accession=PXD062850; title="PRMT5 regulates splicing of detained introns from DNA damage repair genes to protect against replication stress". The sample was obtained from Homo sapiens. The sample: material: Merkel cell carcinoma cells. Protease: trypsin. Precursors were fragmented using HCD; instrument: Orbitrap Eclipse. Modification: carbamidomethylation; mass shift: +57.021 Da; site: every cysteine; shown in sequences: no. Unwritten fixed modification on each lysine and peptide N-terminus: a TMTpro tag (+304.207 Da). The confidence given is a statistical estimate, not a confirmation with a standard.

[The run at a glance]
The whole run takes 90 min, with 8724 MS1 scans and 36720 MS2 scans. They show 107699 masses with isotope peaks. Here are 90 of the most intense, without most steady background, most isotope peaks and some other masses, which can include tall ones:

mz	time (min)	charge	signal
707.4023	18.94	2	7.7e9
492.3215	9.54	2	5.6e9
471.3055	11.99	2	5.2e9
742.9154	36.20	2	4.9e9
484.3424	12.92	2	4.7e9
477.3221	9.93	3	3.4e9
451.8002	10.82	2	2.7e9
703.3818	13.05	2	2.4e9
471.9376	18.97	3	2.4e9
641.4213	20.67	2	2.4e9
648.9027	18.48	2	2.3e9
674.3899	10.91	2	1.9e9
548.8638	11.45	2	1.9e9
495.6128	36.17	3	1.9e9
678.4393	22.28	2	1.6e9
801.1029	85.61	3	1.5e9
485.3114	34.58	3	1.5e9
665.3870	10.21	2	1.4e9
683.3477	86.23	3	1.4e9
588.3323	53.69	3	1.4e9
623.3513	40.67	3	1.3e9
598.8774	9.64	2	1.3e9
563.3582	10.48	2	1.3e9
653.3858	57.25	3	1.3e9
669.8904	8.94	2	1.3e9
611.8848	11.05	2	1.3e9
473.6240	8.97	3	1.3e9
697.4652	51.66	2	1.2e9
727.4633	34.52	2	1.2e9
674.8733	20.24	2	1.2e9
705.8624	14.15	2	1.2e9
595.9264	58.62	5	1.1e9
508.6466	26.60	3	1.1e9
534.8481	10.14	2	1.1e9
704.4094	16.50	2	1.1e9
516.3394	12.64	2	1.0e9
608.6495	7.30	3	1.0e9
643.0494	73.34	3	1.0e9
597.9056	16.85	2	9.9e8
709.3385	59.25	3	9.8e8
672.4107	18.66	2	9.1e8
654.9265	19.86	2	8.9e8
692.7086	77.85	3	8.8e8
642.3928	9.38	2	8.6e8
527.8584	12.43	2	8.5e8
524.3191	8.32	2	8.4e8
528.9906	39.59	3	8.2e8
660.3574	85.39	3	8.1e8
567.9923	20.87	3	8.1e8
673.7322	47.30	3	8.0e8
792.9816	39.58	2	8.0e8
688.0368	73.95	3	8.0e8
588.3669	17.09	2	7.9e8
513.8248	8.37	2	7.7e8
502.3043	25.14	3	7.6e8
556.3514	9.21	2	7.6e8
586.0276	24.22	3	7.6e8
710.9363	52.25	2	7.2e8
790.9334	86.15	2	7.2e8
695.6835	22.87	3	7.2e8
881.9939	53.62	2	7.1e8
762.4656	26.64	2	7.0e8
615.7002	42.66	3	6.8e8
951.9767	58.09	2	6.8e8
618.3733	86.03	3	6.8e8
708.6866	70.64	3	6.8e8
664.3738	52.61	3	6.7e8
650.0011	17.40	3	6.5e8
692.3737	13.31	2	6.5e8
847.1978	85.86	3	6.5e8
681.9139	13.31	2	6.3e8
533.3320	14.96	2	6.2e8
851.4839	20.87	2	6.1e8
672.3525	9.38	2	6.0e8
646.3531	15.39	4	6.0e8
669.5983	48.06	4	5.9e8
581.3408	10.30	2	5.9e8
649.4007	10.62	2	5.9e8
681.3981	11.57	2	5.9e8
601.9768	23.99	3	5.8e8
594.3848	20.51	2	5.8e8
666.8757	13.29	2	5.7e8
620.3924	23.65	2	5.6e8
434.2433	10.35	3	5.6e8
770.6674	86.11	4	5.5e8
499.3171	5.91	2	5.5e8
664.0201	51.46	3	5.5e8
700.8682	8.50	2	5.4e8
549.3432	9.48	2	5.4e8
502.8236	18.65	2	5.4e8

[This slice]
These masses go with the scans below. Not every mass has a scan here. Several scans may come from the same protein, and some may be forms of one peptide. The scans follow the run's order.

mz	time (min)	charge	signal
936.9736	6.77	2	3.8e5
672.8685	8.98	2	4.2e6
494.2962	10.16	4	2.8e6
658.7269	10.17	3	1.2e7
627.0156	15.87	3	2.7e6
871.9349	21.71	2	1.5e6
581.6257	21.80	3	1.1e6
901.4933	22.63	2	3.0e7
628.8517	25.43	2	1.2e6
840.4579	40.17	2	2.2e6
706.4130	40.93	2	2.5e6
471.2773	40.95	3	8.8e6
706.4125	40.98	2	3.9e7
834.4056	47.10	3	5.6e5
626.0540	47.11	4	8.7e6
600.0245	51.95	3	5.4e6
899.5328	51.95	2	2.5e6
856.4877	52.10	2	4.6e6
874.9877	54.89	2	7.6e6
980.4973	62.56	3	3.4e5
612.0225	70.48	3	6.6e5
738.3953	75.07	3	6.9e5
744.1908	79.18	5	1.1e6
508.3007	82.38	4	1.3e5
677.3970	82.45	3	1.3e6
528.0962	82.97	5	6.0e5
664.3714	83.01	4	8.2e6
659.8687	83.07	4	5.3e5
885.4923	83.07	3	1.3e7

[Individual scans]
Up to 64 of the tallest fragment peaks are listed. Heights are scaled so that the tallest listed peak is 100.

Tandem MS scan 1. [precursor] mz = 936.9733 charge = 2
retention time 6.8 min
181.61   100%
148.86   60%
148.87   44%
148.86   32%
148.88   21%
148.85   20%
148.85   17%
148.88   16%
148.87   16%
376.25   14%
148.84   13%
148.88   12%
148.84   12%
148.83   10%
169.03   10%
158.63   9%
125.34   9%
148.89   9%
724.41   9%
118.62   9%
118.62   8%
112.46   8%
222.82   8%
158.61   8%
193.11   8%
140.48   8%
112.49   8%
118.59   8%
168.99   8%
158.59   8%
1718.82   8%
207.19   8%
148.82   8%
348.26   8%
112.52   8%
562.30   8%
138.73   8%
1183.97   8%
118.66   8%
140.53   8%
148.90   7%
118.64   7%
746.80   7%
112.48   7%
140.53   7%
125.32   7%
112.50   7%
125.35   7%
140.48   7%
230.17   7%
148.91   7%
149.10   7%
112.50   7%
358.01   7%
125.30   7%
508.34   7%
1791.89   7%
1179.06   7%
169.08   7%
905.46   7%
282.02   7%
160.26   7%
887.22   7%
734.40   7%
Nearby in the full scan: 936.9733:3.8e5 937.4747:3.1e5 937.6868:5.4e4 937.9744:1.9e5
Peak labels:
348.26 → a1
376.25 → b1
508.34 → y2
724.41 → y4
734.40 → b4
905.46 → b6
Assignment: AQTEGNEDSEGK
Estimated probability: 90%

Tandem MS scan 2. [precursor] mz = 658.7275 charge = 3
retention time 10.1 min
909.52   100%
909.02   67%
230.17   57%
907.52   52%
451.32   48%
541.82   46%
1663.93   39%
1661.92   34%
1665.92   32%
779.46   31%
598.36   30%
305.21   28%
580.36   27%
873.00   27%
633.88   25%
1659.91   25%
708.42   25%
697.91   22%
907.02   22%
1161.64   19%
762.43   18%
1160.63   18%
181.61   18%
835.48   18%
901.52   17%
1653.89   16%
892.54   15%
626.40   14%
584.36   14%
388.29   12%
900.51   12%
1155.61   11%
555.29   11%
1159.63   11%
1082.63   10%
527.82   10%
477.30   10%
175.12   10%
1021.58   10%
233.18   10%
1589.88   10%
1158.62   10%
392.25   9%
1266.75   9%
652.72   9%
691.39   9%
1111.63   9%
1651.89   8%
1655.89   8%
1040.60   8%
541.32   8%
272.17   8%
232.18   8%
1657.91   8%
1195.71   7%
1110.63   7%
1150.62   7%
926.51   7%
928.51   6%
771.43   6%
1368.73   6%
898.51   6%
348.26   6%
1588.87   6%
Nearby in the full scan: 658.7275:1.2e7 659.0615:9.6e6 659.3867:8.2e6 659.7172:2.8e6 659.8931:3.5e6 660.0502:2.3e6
Peak labels:
305.21 → cleaved tag
392.25 → b1
451.32 → y1
477.30 → b3++
541.82 → b4++
580.36 → y2
598.36 → b5++
633.88 → b6++
652.72 → precursor-H2O+++
691.39 → y3-NH3
697.91 → b7++
708.42 → y3
762.43 → b8++
779.46 → y4
892.54 → y5
1021.58 → y6
1082.63 → b4
1150.62 → y7
1195.71 → b5
1266.75 → b6
Assignment: SKEELAQEK
Estimated probability: 99%

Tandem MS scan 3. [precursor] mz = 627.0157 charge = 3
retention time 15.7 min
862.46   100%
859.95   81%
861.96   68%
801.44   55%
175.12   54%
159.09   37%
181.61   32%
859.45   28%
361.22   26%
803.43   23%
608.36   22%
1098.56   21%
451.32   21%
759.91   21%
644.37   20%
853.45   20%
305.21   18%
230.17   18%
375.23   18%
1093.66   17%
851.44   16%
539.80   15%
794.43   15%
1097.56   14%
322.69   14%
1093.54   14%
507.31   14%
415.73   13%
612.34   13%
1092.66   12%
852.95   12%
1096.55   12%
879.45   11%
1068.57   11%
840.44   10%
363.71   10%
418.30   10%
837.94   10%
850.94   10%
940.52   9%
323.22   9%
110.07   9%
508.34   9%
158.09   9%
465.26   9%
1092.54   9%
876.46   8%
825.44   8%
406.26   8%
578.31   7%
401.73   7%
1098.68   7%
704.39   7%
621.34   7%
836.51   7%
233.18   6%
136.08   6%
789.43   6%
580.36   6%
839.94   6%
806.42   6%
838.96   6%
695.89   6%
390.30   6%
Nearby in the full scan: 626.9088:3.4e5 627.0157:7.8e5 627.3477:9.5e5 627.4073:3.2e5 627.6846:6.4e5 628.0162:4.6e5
Peak labels:
158.09 → y1-NH3
159.09 → W immonium
175.12 → y1
305.21 → cleaved tag
361.22 → y3
406.26 → b1
507.31 → b2
539.80 → b6++
580.36 → a3
608.36 → b3
621.34 → precursor-NH3+++
704.39 → y6
759.91 → b10++
794.43 → b4
801.44 → y7
803.43 → b11++
940.52 → y8-NH3
1068.57 → y9-NH3
Assignment: TTTWQRPTLESVR
Estimated probability: 99%

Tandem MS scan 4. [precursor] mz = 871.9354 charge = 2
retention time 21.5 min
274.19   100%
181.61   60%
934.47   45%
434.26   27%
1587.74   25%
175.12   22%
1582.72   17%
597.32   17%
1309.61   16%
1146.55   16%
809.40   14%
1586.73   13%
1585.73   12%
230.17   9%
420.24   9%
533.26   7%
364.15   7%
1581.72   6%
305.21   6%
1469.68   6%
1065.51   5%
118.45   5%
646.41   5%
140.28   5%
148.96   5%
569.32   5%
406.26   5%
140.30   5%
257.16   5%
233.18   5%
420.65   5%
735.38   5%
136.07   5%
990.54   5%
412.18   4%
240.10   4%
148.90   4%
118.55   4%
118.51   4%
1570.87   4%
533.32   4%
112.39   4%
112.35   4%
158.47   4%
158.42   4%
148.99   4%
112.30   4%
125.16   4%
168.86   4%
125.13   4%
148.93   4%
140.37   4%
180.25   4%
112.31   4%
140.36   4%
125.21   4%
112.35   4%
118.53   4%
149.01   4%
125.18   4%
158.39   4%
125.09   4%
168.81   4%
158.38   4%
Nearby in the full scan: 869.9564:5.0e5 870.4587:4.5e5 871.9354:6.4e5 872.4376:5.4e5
Peak labels:
136.07 → Y immonium
175.12 → y1
257.16 → y2-NH3
274.19 → y2
305.21 → cleaved tag
406.26 → a1
412.18 → int. PDAQ
434.26 → b1
569.32 → a2
597.32 → b2
735.38 → y7
809.40 → b4
934.47 → y9
1065.51 → b7
1146.55 → y11
1309.61 → y12
1469.68 → b11
Assignment: EYPDAQGFAADVR
Estimated probability: 99%

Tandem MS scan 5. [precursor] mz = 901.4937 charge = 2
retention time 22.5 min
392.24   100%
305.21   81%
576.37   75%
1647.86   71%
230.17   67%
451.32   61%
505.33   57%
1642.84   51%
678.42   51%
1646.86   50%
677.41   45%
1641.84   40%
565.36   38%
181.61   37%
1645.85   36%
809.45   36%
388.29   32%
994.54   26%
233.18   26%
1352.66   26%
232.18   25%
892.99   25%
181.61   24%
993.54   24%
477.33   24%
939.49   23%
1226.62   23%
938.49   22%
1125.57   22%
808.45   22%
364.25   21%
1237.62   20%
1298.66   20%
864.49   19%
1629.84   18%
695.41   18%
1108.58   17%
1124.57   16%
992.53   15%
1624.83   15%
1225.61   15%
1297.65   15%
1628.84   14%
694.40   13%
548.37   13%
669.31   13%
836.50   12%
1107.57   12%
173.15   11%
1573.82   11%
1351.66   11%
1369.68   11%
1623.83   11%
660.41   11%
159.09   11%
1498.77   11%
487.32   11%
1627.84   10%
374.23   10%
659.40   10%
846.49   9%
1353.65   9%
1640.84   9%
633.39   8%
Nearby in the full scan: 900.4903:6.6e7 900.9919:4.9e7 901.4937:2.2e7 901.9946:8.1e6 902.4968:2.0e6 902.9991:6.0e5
Peak labels:
305.21 → cleaved tag
364.25 → a1
392.24 → b1
451.32 → y1
477.33 → a2
487.32 → b2-H2O
505.33 → b2
565.36 → y2
694.40 → y3
808.45 → y4
892.99 → precursor-NH3++
939.49 → y5
994.54 → b6
1108.58 → b7
1237.62 → b8
1297.65 → y8
1298.66 → y8 M+1
1351.66 → b9
Assignment: SIDRSMNENK
Estimated probability: 25%
Alternatives: SIDRSMENNK (20%); other (55%)
The order of two neighbouring residues is in doubt.

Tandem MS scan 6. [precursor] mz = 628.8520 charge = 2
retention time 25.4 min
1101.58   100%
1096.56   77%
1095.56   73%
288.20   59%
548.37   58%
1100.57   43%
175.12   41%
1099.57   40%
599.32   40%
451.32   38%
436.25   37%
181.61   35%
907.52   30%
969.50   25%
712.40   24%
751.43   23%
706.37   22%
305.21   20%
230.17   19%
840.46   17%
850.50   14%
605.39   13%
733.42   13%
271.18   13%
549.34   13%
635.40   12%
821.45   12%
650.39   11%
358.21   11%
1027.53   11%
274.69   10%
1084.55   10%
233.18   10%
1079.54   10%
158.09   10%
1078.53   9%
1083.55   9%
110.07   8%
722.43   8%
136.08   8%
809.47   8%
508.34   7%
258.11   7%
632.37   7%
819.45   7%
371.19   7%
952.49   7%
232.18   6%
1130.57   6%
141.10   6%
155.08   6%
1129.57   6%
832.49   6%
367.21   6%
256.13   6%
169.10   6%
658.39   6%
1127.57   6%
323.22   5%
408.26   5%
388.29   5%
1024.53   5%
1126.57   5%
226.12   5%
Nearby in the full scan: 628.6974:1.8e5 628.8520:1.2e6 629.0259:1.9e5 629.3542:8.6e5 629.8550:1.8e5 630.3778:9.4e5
Peak labels:
136.08 → Y immonium
158.09 → y1-NH3
175.12 → y1
271.18 → y2-NH3
288.20 → y2
305.21 → cleaved tag
371.19 → int. IQE
408.26 → a1
436.25 → b1
599.32 → b2
658.39 → y5
712.40 → b3
821.45 → y6
840.46 → b4
969.50 → b5
Assignment: MYIQELR
Estimated probability: 99%

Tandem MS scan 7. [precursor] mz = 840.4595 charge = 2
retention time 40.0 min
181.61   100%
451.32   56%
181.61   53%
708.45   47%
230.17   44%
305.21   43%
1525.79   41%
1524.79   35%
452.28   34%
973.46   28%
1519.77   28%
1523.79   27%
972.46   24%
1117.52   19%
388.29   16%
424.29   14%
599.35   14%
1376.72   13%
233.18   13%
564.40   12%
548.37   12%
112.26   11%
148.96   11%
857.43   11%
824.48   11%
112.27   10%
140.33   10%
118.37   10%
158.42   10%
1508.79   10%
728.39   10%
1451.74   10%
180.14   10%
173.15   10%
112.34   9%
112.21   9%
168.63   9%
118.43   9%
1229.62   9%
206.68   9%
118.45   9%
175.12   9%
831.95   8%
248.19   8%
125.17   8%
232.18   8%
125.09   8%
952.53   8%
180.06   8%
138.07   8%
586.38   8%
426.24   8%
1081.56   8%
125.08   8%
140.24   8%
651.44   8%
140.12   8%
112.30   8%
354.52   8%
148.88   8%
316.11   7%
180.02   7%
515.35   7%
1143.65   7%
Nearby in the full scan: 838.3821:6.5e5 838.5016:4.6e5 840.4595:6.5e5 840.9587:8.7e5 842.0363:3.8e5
Peak labels:
305.21 → cleaved tag
424.29 → a1
451.32 → y1
452.28 → b1
564.40 → y2
599.35 → b2
651.44 → y3
708.45 → y4
728.39 → b3
831.95 → precursor-NH3++
857.43 → b4
952.53 → y6
972.46 → b5
973.46 → b5 M+1
1081.56 → y7
Assignment: FFEEDGSLK
Estimated probability: 99%

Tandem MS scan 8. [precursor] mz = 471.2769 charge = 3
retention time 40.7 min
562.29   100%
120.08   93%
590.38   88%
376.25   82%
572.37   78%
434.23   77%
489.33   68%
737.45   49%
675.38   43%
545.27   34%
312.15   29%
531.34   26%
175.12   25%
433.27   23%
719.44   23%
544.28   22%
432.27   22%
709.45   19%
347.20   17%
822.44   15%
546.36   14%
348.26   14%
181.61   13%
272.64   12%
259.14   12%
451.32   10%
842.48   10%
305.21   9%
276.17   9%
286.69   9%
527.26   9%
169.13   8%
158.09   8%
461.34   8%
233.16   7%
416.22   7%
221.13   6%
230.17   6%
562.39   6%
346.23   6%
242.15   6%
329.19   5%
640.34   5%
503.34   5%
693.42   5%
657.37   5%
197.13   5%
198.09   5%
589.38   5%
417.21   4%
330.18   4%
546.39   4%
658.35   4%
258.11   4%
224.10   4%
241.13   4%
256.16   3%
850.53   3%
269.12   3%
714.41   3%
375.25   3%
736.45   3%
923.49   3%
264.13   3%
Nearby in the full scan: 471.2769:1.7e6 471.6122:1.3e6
Peak labels:
120.08 → F immonium
158.09 → y1-NH3
175.12 → y1
242.15 → int. LQ
259.14 → y2-NH3
272.64 → y5-H2O++
276.17 → y2
305.21 → cleaved tag
329.19 → y3-H2O
330.18 → y3-NH3
347.20 → y3
348.26 → a1
376.25 → b1
416.22 → y4-H2O
417.21 → y4-NH3
434.23 → y4
461.34 → a2
489.33 → b2
544.28 → y5-H2O
545.27 → y5-NH3
562.29 → y5
562.39 → a3
572.37 → b3-H2O
590.38 → b3
657.37 → y6-H2O
658.35 → y6-NH3
675.38 → y6
709.45 → a4
719.44 → b4-H2O
737.45 → b4
822.44 → y7
850.53 → b5
923.49 → y8
Assignment: AITFLQSATR
Estimated probability: 99%

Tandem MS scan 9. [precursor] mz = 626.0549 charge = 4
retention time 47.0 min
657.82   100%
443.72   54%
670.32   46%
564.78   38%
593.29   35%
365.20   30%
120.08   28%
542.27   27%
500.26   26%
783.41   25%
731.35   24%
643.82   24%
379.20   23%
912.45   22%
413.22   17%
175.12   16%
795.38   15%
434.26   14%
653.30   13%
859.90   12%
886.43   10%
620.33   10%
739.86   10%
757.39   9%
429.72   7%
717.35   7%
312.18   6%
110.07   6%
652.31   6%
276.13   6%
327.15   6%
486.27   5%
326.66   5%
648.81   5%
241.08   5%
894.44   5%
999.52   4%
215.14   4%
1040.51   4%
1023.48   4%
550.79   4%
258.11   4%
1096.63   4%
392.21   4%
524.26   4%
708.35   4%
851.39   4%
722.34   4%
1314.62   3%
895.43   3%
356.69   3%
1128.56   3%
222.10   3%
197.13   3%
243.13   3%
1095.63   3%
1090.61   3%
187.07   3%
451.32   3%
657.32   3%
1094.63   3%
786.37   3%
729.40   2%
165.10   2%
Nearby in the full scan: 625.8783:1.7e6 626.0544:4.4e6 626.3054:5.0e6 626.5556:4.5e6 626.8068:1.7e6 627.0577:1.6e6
Peak labels:
110.07 → H immonium
120.08 → F immonium
175.12 → y1
187.07 → int. EG
215.14 → int. EL-CO
243.13 → int. EL
258.11 → int. QE
276.13 → int. FQ
312.18 → y2
326.66 → y5-H2O++
327.15 → y5-NH3++
379.20 → b3++
392.21 → y6++
413.22 → y3
434.26 → b1
443.72 → b4++
500.26 → b5++
524.26 → y4-H2O
542.27 → y4
564.78 → b6++
593.29 → b7++
620.33 → b2
648.81 → b8-H2O++
652.31 → y5-H2O
653.30 → y5-NH3
657.82 → b8++
670.32 → y5
722.34 → b9-H2O++
729.40 → a3
731.35 → b9++
757.39 → b3
783.41 → y6
786.37 → b10-H2O++
795.38 → b10++
851.39 → b11-NH3++
859.90 → b11++
886.43 → b4
894.44 → y7-H2O
895.43 → y7-NH3
912.45 → y7
999.52 → b5
1023.48 → y8-NH3
1040.51 → y8
1128.56 → b6
1314.62 → b8
Assignment: EWHELEGEFQELQETHR
Estimated probability: 99%

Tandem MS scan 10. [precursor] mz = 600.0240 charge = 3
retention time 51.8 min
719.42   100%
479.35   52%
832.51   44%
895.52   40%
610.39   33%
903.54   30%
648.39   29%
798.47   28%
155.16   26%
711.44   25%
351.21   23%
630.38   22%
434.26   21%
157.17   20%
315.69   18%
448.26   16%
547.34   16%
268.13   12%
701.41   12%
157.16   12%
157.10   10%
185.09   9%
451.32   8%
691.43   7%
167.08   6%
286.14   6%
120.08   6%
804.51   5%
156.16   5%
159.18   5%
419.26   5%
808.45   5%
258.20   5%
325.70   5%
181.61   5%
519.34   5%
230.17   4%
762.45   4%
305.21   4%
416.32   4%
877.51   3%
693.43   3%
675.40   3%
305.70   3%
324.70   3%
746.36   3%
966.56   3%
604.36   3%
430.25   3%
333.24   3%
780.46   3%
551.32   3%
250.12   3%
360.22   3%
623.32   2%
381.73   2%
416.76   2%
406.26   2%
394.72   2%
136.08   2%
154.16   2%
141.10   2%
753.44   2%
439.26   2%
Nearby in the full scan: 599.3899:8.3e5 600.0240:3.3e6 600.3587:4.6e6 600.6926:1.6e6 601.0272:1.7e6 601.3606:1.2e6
Peak labels:
157.10 → int. PS-CO
167.08 → int. PS-H2O
185.09 → int. PS
305.21 → cleaved tag
406.26 → a1
434.26 → b1
439.26 → y5-H2O++
448.26 → y5++
451.32 → y1
519.34 → a2
547.34 → b2
630.38 → b3-H2O
648.39 → b3
691.43 → a4
693.43 → y3-H2O
701.41 → b4-H2O
711.44 → y3
719.42 → b4
780.46 → y4-H2O
798.47 → y4
804.51 → a5
832.51 → b5
877.51 → y5-H2O
895.52 → y5
903.54 → b6
966.56 → y6
Assignment: EITALAPSIM[Oxidation]K
Estimated probability: 99%

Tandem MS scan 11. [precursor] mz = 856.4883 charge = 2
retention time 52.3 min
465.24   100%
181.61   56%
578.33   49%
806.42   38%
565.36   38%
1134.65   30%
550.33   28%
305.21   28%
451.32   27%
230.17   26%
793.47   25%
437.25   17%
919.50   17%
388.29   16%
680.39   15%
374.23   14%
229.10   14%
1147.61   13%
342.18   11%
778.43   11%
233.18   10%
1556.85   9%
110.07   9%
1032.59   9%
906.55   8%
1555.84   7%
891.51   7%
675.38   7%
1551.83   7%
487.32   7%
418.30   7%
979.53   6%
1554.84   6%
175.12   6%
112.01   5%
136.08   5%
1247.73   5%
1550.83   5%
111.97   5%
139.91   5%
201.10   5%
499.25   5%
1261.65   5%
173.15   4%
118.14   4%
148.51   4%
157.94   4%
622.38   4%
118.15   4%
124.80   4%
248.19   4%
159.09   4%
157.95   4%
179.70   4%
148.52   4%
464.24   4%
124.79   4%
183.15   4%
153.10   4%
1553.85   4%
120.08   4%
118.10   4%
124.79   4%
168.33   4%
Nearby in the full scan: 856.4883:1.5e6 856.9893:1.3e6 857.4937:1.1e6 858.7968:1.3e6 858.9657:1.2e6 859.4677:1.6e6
Peak labels:
201.10 → int. PM-CO
229.10 → int. PM
305.21 → cleaved tag
342.18 → int. LPM
437.25 → a1
451.32 → y1
465.24 → b1
550.33 → a2
565.36 → y2
578.33 → b2
675.38 → b3
680.39 → y3
778.43 → a4
793.47 → y4
806.42 → b4
891.51 → a5
906.55 → y5
919.50 → b5
1032.59 → b6
1134.65 → y7
1147.61 → b7
1247.73 → y8
1261.65 → b8
Assignment: CLPMILDNK
Estimated probability: 99%

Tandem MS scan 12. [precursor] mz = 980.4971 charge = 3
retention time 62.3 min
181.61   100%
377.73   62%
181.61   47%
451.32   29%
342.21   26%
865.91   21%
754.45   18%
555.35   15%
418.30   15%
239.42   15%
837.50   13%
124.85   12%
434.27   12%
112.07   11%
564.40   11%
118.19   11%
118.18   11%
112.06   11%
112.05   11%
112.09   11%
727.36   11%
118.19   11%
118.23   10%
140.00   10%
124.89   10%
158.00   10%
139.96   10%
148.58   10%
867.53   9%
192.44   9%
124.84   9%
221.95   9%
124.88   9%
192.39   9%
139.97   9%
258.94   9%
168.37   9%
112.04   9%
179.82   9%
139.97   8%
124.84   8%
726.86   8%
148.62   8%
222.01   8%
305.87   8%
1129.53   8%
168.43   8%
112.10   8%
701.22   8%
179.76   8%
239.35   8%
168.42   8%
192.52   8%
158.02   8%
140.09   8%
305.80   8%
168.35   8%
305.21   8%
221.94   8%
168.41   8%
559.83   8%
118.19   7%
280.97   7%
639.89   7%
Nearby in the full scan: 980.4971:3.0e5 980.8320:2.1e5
Peak labels:
305.21 → cleaved tag
342.21 → b3++
377.73 → b4++
418.30 → b1
434.27 → b5++
451.32 → y1
555.35 → b2
564.40 → y2
726.86 → b9++
727.36 → b9++ M+1
754.45 → b4
837.50 → y5
865.91 → b11++
867.53 → b5
Assignment: IHQALYCFDYDLEESGEIK as its M+1 isotope
Estimated probability: 99%

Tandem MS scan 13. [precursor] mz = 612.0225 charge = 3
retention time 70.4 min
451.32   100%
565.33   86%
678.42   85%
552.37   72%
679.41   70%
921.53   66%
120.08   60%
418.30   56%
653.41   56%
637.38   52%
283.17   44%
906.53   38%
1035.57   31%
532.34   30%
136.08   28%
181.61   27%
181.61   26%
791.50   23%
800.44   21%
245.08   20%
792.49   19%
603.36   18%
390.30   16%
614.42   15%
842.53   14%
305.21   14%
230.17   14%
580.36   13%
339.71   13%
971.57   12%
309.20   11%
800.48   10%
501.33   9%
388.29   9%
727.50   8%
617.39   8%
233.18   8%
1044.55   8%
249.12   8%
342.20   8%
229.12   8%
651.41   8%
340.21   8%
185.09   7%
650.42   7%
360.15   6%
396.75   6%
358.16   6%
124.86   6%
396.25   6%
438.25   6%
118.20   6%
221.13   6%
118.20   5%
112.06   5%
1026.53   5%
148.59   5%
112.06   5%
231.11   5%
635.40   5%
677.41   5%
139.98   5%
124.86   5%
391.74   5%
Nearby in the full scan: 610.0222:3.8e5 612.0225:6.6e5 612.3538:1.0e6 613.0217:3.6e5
Peak labels:
120.08 → F immonium
136.08 → Y immonium
305.21 → cleaved tag
390.30 → a1
418.30 → b1
451.32 → y1
532.34 → b2
580.36 → y2
637.38 → y3
651.41 → a3
679.41 → b3
792.49 → b4
800.44 → y4
921.53 → b5
Assignment: LNFLEIYGEK
Estimated probability: 99%
Likely interfering peptide: IM[Oxidation]LLDEFTTK, 3+, precursor 612.35. Ions: y2 552.37, b2 565.33, y3 653.41, b3 678.42, b4 791.50, y4 800.48, b5 906.53, b6 1035.57, y6 1044.55

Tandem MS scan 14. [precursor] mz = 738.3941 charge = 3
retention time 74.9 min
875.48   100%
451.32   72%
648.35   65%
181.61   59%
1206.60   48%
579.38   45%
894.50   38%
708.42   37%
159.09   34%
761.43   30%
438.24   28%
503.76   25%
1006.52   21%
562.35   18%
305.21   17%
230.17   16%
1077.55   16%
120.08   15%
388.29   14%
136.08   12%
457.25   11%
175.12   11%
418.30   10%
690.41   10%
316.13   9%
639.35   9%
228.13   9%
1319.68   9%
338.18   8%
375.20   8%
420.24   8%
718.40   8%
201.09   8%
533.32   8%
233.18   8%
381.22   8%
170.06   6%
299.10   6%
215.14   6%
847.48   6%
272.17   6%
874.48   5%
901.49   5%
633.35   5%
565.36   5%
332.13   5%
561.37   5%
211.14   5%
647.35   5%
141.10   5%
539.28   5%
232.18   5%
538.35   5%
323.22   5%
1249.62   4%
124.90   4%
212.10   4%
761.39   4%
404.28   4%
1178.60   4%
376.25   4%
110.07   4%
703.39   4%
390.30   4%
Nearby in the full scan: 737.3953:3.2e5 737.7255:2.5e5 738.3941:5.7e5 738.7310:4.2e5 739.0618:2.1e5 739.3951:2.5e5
Peak labels:
159.09 → W immonium
201.09 → int. AE
228.13 → int. LN
305.21 → cleaved tag
316.13 → int. WE
332.13 → int. MAE
420.24 → b1
451.32 → y1
533.32 → b2
561.37 → y2-H2O
562.35 → y2-NH3
579.38 → y2
648.35 → b3
690.41 → y3-H2O
708.42 → y3
761.43 → b4
847.48 → a5
875.48 → b5
894.50 → y4
1006.52 → b6
1077.55 → b7
1178.60 → a8
1206.60 → b8
1319.68 → b9
Assignment: DLDLNMAEIWEQK
Estimated probability: 99%

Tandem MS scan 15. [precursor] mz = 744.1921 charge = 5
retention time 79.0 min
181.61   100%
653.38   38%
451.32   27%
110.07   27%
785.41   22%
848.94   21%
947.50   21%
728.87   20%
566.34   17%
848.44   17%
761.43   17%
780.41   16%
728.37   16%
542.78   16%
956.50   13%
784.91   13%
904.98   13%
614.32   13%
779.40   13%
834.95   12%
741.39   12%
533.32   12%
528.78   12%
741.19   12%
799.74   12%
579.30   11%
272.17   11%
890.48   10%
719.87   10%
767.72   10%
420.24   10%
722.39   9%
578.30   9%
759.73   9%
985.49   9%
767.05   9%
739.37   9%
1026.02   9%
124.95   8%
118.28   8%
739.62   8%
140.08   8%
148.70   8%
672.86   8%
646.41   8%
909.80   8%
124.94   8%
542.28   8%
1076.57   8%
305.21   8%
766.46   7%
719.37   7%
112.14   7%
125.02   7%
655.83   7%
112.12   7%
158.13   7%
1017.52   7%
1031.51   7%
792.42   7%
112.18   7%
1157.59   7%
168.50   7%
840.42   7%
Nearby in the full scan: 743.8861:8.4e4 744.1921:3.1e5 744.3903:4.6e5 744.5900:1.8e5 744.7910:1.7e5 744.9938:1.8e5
Peak labels:
110.07 → H immonium
305.21 → cleaved tag
420.24 → b1
451.32 → y1
533.32 → b2
542.78 → b7++
566.34 → y2
578.30 → b8++
646.41 → b3
653.38 → y3
719.37 → b11-H2O++
719.87 → b11-H2O++ M+1
728.37 → b11++
728.87 → b11++ M+1
761.43 → b4
766.46 → y4
779.40 → y11++
784.91 → b12++
785.41 → b12++ M+1
890.48 → b5
947.50 → b6
Assignment: DLIDEGHAATQLVNQLHDVVVENNLSDK + a sodium ion in place of a proton (+21.982 Da) (site open)
Estimated probability: 90%

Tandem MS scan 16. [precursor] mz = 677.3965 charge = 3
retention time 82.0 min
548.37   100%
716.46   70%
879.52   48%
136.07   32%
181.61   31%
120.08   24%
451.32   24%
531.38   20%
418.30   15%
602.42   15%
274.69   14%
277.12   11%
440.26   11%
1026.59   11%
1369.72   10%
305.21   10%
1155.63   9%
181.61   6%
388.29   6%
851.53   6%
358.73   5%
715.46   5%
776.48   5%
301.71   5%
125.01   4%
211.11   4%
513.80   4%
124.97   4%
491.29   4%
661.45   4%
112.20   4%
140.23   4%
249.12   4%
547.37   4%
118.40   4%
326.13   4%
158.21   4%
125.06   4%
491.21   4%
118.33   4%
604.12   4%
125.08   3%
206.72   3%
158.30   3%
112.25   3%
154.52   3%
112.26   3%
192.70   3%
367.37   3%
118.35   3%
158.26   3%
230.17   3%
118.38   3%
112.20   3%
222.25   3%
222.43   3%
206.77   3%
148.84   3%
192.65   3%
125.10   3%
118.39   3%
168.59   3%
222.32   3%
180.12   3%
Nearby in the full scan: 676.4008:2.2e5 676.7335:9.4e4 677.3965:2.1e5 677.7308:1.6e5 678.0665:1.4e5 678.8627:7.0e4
Peak labels:
120.08 → F immonium
136.07 → Y immonium
249.12 → int. FE-CO
274.69 → y2++
277.12 → int. FE
305.21 → cleaved tag
418.30 → b1
451.32 → y1
491.21 → int. FEVD
531.38 → b2
548.37 → y2
602.42 → b3
661.45 → y3
716.46 → b4
776.48 → y4
851.53 → a5
879.52 → b5
1026.59 → b6
1155.63 → b7
1369.72 → b9
Assignment: LLANYFEVDIPK
Estimated probability: 99%

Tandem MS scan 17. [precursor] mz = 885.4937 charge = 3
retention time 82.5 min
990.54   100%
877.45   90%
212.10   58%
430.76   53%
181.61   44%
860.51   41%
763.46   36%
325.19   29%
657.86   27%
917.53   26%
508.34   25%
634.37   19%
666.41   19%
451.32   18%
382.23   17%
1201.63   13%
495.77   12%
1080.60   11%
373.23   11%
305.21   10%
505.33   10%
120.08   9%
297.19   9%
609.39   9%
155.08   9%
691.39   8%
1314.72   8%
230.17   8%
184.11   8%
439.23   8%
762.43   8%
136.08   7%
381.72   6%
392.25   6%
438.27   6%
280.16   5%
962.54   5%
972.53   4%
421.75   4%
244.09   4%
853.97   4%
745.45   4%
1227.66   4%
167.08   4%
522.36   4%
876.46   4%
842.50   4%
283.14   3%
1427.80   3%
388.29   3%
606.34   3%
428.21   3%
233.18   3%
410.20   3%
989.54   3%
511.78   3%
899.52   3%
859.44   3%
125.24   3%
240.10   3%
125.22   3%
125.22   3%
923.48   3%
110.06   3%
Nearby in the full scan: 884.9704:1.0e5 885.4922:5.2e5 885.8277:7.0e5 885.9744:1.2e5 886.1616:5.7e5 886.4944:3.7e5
Peak labels:
120.08 → F immonium
136.08 → Y immonium
155.08 → int. GP
184.11 → int. PN-CO
212.10 → int. PN
244.09 → int. GAD
305.21 → cleaved tag
325.19 → int. LPN
373.23 → y5-H2O++
382.23 → y5++
392.25 → b1
410.20 → int. PPGTG
421.75 → y6-H2O++
430.76 → y6++
438.27 → int. LPNL
451.32 → y1
505.33 → b2
508.34 → y2
609.39 → y3
634.37 → b3
666.41 → y4
691.39 → b4
745.45 → y5-H2O
762.43 → b5
763.46 → y5
842.50 → y6-H2O
859.44 → b6-H2O
860.51 → y6
877.45 → b6
899.52 → y7-H2O
917.53 → y7
962.54 → a7
972.53 → b7-H2O
990.54 → b7
1080.60 → y8
1201.63 → b9
1227.66 → y9
1314.72 → b10
1427.80 → b11
Assignment: SLEGADLPNLLFYGPPGTGK
Estimated probability: 99%

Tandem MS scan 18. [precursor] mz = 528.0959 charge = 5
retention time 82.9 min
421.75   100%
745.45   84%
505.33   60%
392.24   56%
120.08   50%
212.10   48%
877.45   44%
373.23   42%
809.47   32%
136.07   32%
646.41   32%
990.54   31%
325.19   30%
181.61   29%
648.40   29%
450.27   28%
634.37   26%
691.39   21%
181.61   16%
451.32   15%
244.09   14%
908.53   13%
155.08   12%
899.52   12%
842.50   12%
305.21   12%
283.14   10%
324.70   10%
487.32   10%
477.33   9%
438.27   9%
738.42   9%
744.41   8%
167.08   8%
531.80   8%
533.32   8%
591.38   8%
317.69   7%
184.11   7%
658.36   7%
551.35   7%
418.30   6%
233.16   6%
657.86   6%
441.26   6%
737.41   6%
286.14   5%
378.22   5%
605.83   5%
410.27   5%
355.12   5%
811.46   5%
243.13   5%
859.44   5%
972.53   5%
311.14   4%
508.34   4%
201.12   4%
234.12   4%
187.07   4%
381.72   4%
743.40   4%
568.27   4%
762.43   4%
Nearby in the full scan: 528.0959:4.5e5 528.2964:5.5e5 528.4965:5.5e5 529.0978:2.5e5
Compared with scan 17, this peptide measures about 18.02 Da lighter. Recurring here: that scan's b2, b3, b4, b5, b6, b7, y1 and y2. Shifted by that mass, divided by the ion's charge: scan 17's y3 to 591.38, y4 to 648.40, y5 to 745.45, y5++ to 373.23, y6 to 842.50.
Peak labels:
120.08 → F immonium
136.07 → Y immonium
155.08 → int. GP
184.11 → int. PN-CO
187.07 → int. EG
212.10 → int. PN
243.13 → int. LE
244.09 → int. GAD
283.14 → int. FY-CO
305.21 → cleaved tag
311.14 → int. FY
324.70 → y4++
325.19 → int. LPN
373.23 → y5++
392.24 → b1
421.75 → y6++
438.27 → int. LPNL
441.26 → y7-H2O++
450.27 → y7++
451.32 → y1
477.33 → a2
487.32 → b2-H2O
505.33 → b2
508.34 → y2
531.80 → y8++
591.38 → y3
634.37 → b3
648.40 → y4
691.39 → b4
745.45 → y5
762.43 → b5
842.50 → y6
859.44 → b6-H2O
877.45 → b6
899.52 → y7
972.53 → b7-H2O
990.54 → b7
Assignment: SLEGADLPNLLFYGPPGT[Dehydrated]GK
Estimated probability: 90%

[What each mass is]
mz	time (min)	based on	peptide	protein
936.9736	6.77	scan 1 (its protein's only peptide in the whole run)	AQTEGNEDSEGK	STARD7 (rests on one peptide)
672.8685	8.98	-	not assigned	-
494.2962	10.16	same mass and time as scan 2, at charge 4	SKEELAQEK	BRD3
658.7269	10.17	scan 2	SKEELAQEK	BRD3
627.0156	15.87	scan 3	TTTWQRPTLESVR	ITCH
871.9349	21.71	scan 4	EYPDAQGFAADVR	BRD3
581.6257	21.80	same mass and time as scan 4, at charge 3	EYPDAQGFAADVR	BRD3
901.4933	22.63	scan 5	SIDRSMNENK (only a guess)	-
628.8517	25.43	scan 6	MYIQELR	DIAPH1
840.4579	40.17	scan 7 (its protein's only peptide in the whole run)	FFEEDGSLK	ABRAXAS1 (rests on one peptide)
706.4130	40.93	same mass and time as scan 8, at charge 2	AITFLQSATR	RFC4
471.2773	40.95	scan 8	AITFLQSATR	RFC4
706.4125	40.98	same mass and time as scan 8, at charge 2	AITFLQSATR	RFC4
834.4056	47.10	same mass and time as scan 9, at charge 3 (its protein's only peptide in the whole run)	EWHELEGEFQELQETHR	TMEM120B (rests on one peptide)
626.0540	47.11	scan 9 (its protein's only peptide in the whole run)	EWHELEGEFQELQETHR	TMEM120B (rests on one peptide)
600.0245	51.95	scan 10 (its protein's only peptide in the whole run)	EITALAPSIM[Oxidation]K	POTEKP (rests on one peptide)
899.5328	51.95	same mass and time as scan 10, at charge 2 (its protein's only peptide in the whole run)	EITALAPSIM[Oxidation]K	POTEKP (rests on one peptide)
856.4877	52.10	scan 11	CLPMILDNK	NCAPG2
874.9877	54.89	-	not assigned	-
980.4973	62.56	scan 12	IHQALYCFDYDLEESGEIK as its M+1 isotope	NCAPG2
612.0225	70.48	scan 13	LNFLEIYGEK	VPS54
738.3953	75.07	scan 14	DLDLNMAEIWEQK	VPS54
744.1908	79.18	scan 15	DLIDEGHAATQLVNQLHDVVVENNLSDK with a sodium ion in place of a proton (+21.982 Da); the site is not settled	RFC4
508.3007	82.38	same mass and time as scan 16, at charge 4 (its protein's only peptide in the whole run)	LLANYFEVDIPK	AGO1 (rests on one peptide)
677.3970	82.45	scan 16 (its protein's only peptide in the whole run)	LLANYFEVDIPK	AGO1 (rests on one peptide)
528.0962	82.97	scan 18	SLEGADLPNLLFYGPPGT[Dehydrated]GK	RFC4
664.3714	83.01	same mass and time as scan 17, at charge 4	SLEGADLPNLLFYGPPGTGK	RFC4
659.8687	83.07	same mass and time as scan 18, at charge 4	SLEGADLPNLLFYGPPGT[Dehydrated]GK	RFC4
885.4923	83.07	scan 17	SLEGADLPNLLFYGPPGTGK	RFC4

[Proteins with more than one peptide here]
- Scans 2 and 4: 2 peptides of Bromodomain-containing protein 3 (BRD3, Q15059). These scans cover residues 369-381 and 656-664 of its 726 residues.
- Scans 8, 15, 17 and 18: 3 peptides of Replication factor C subunit 4 (RFC4, P35249). These scans cover residues 65-84, 241-250 and 295-322 of its 363 residues.
- Scans 11 and 12: 2 peptides of Condensin-2 complex subunit G2 (NCAPG2, Q86XI2). These scans cover residues 189-207 and 443-451 of its 1143 residues.
- Scans 13 and 14: 2 peptides of Vacuolar protein sorting-associated protein 54 (VPS54, Q9P1Q0). These scans cover residues 395-404 and 964-976 of its 977 residues.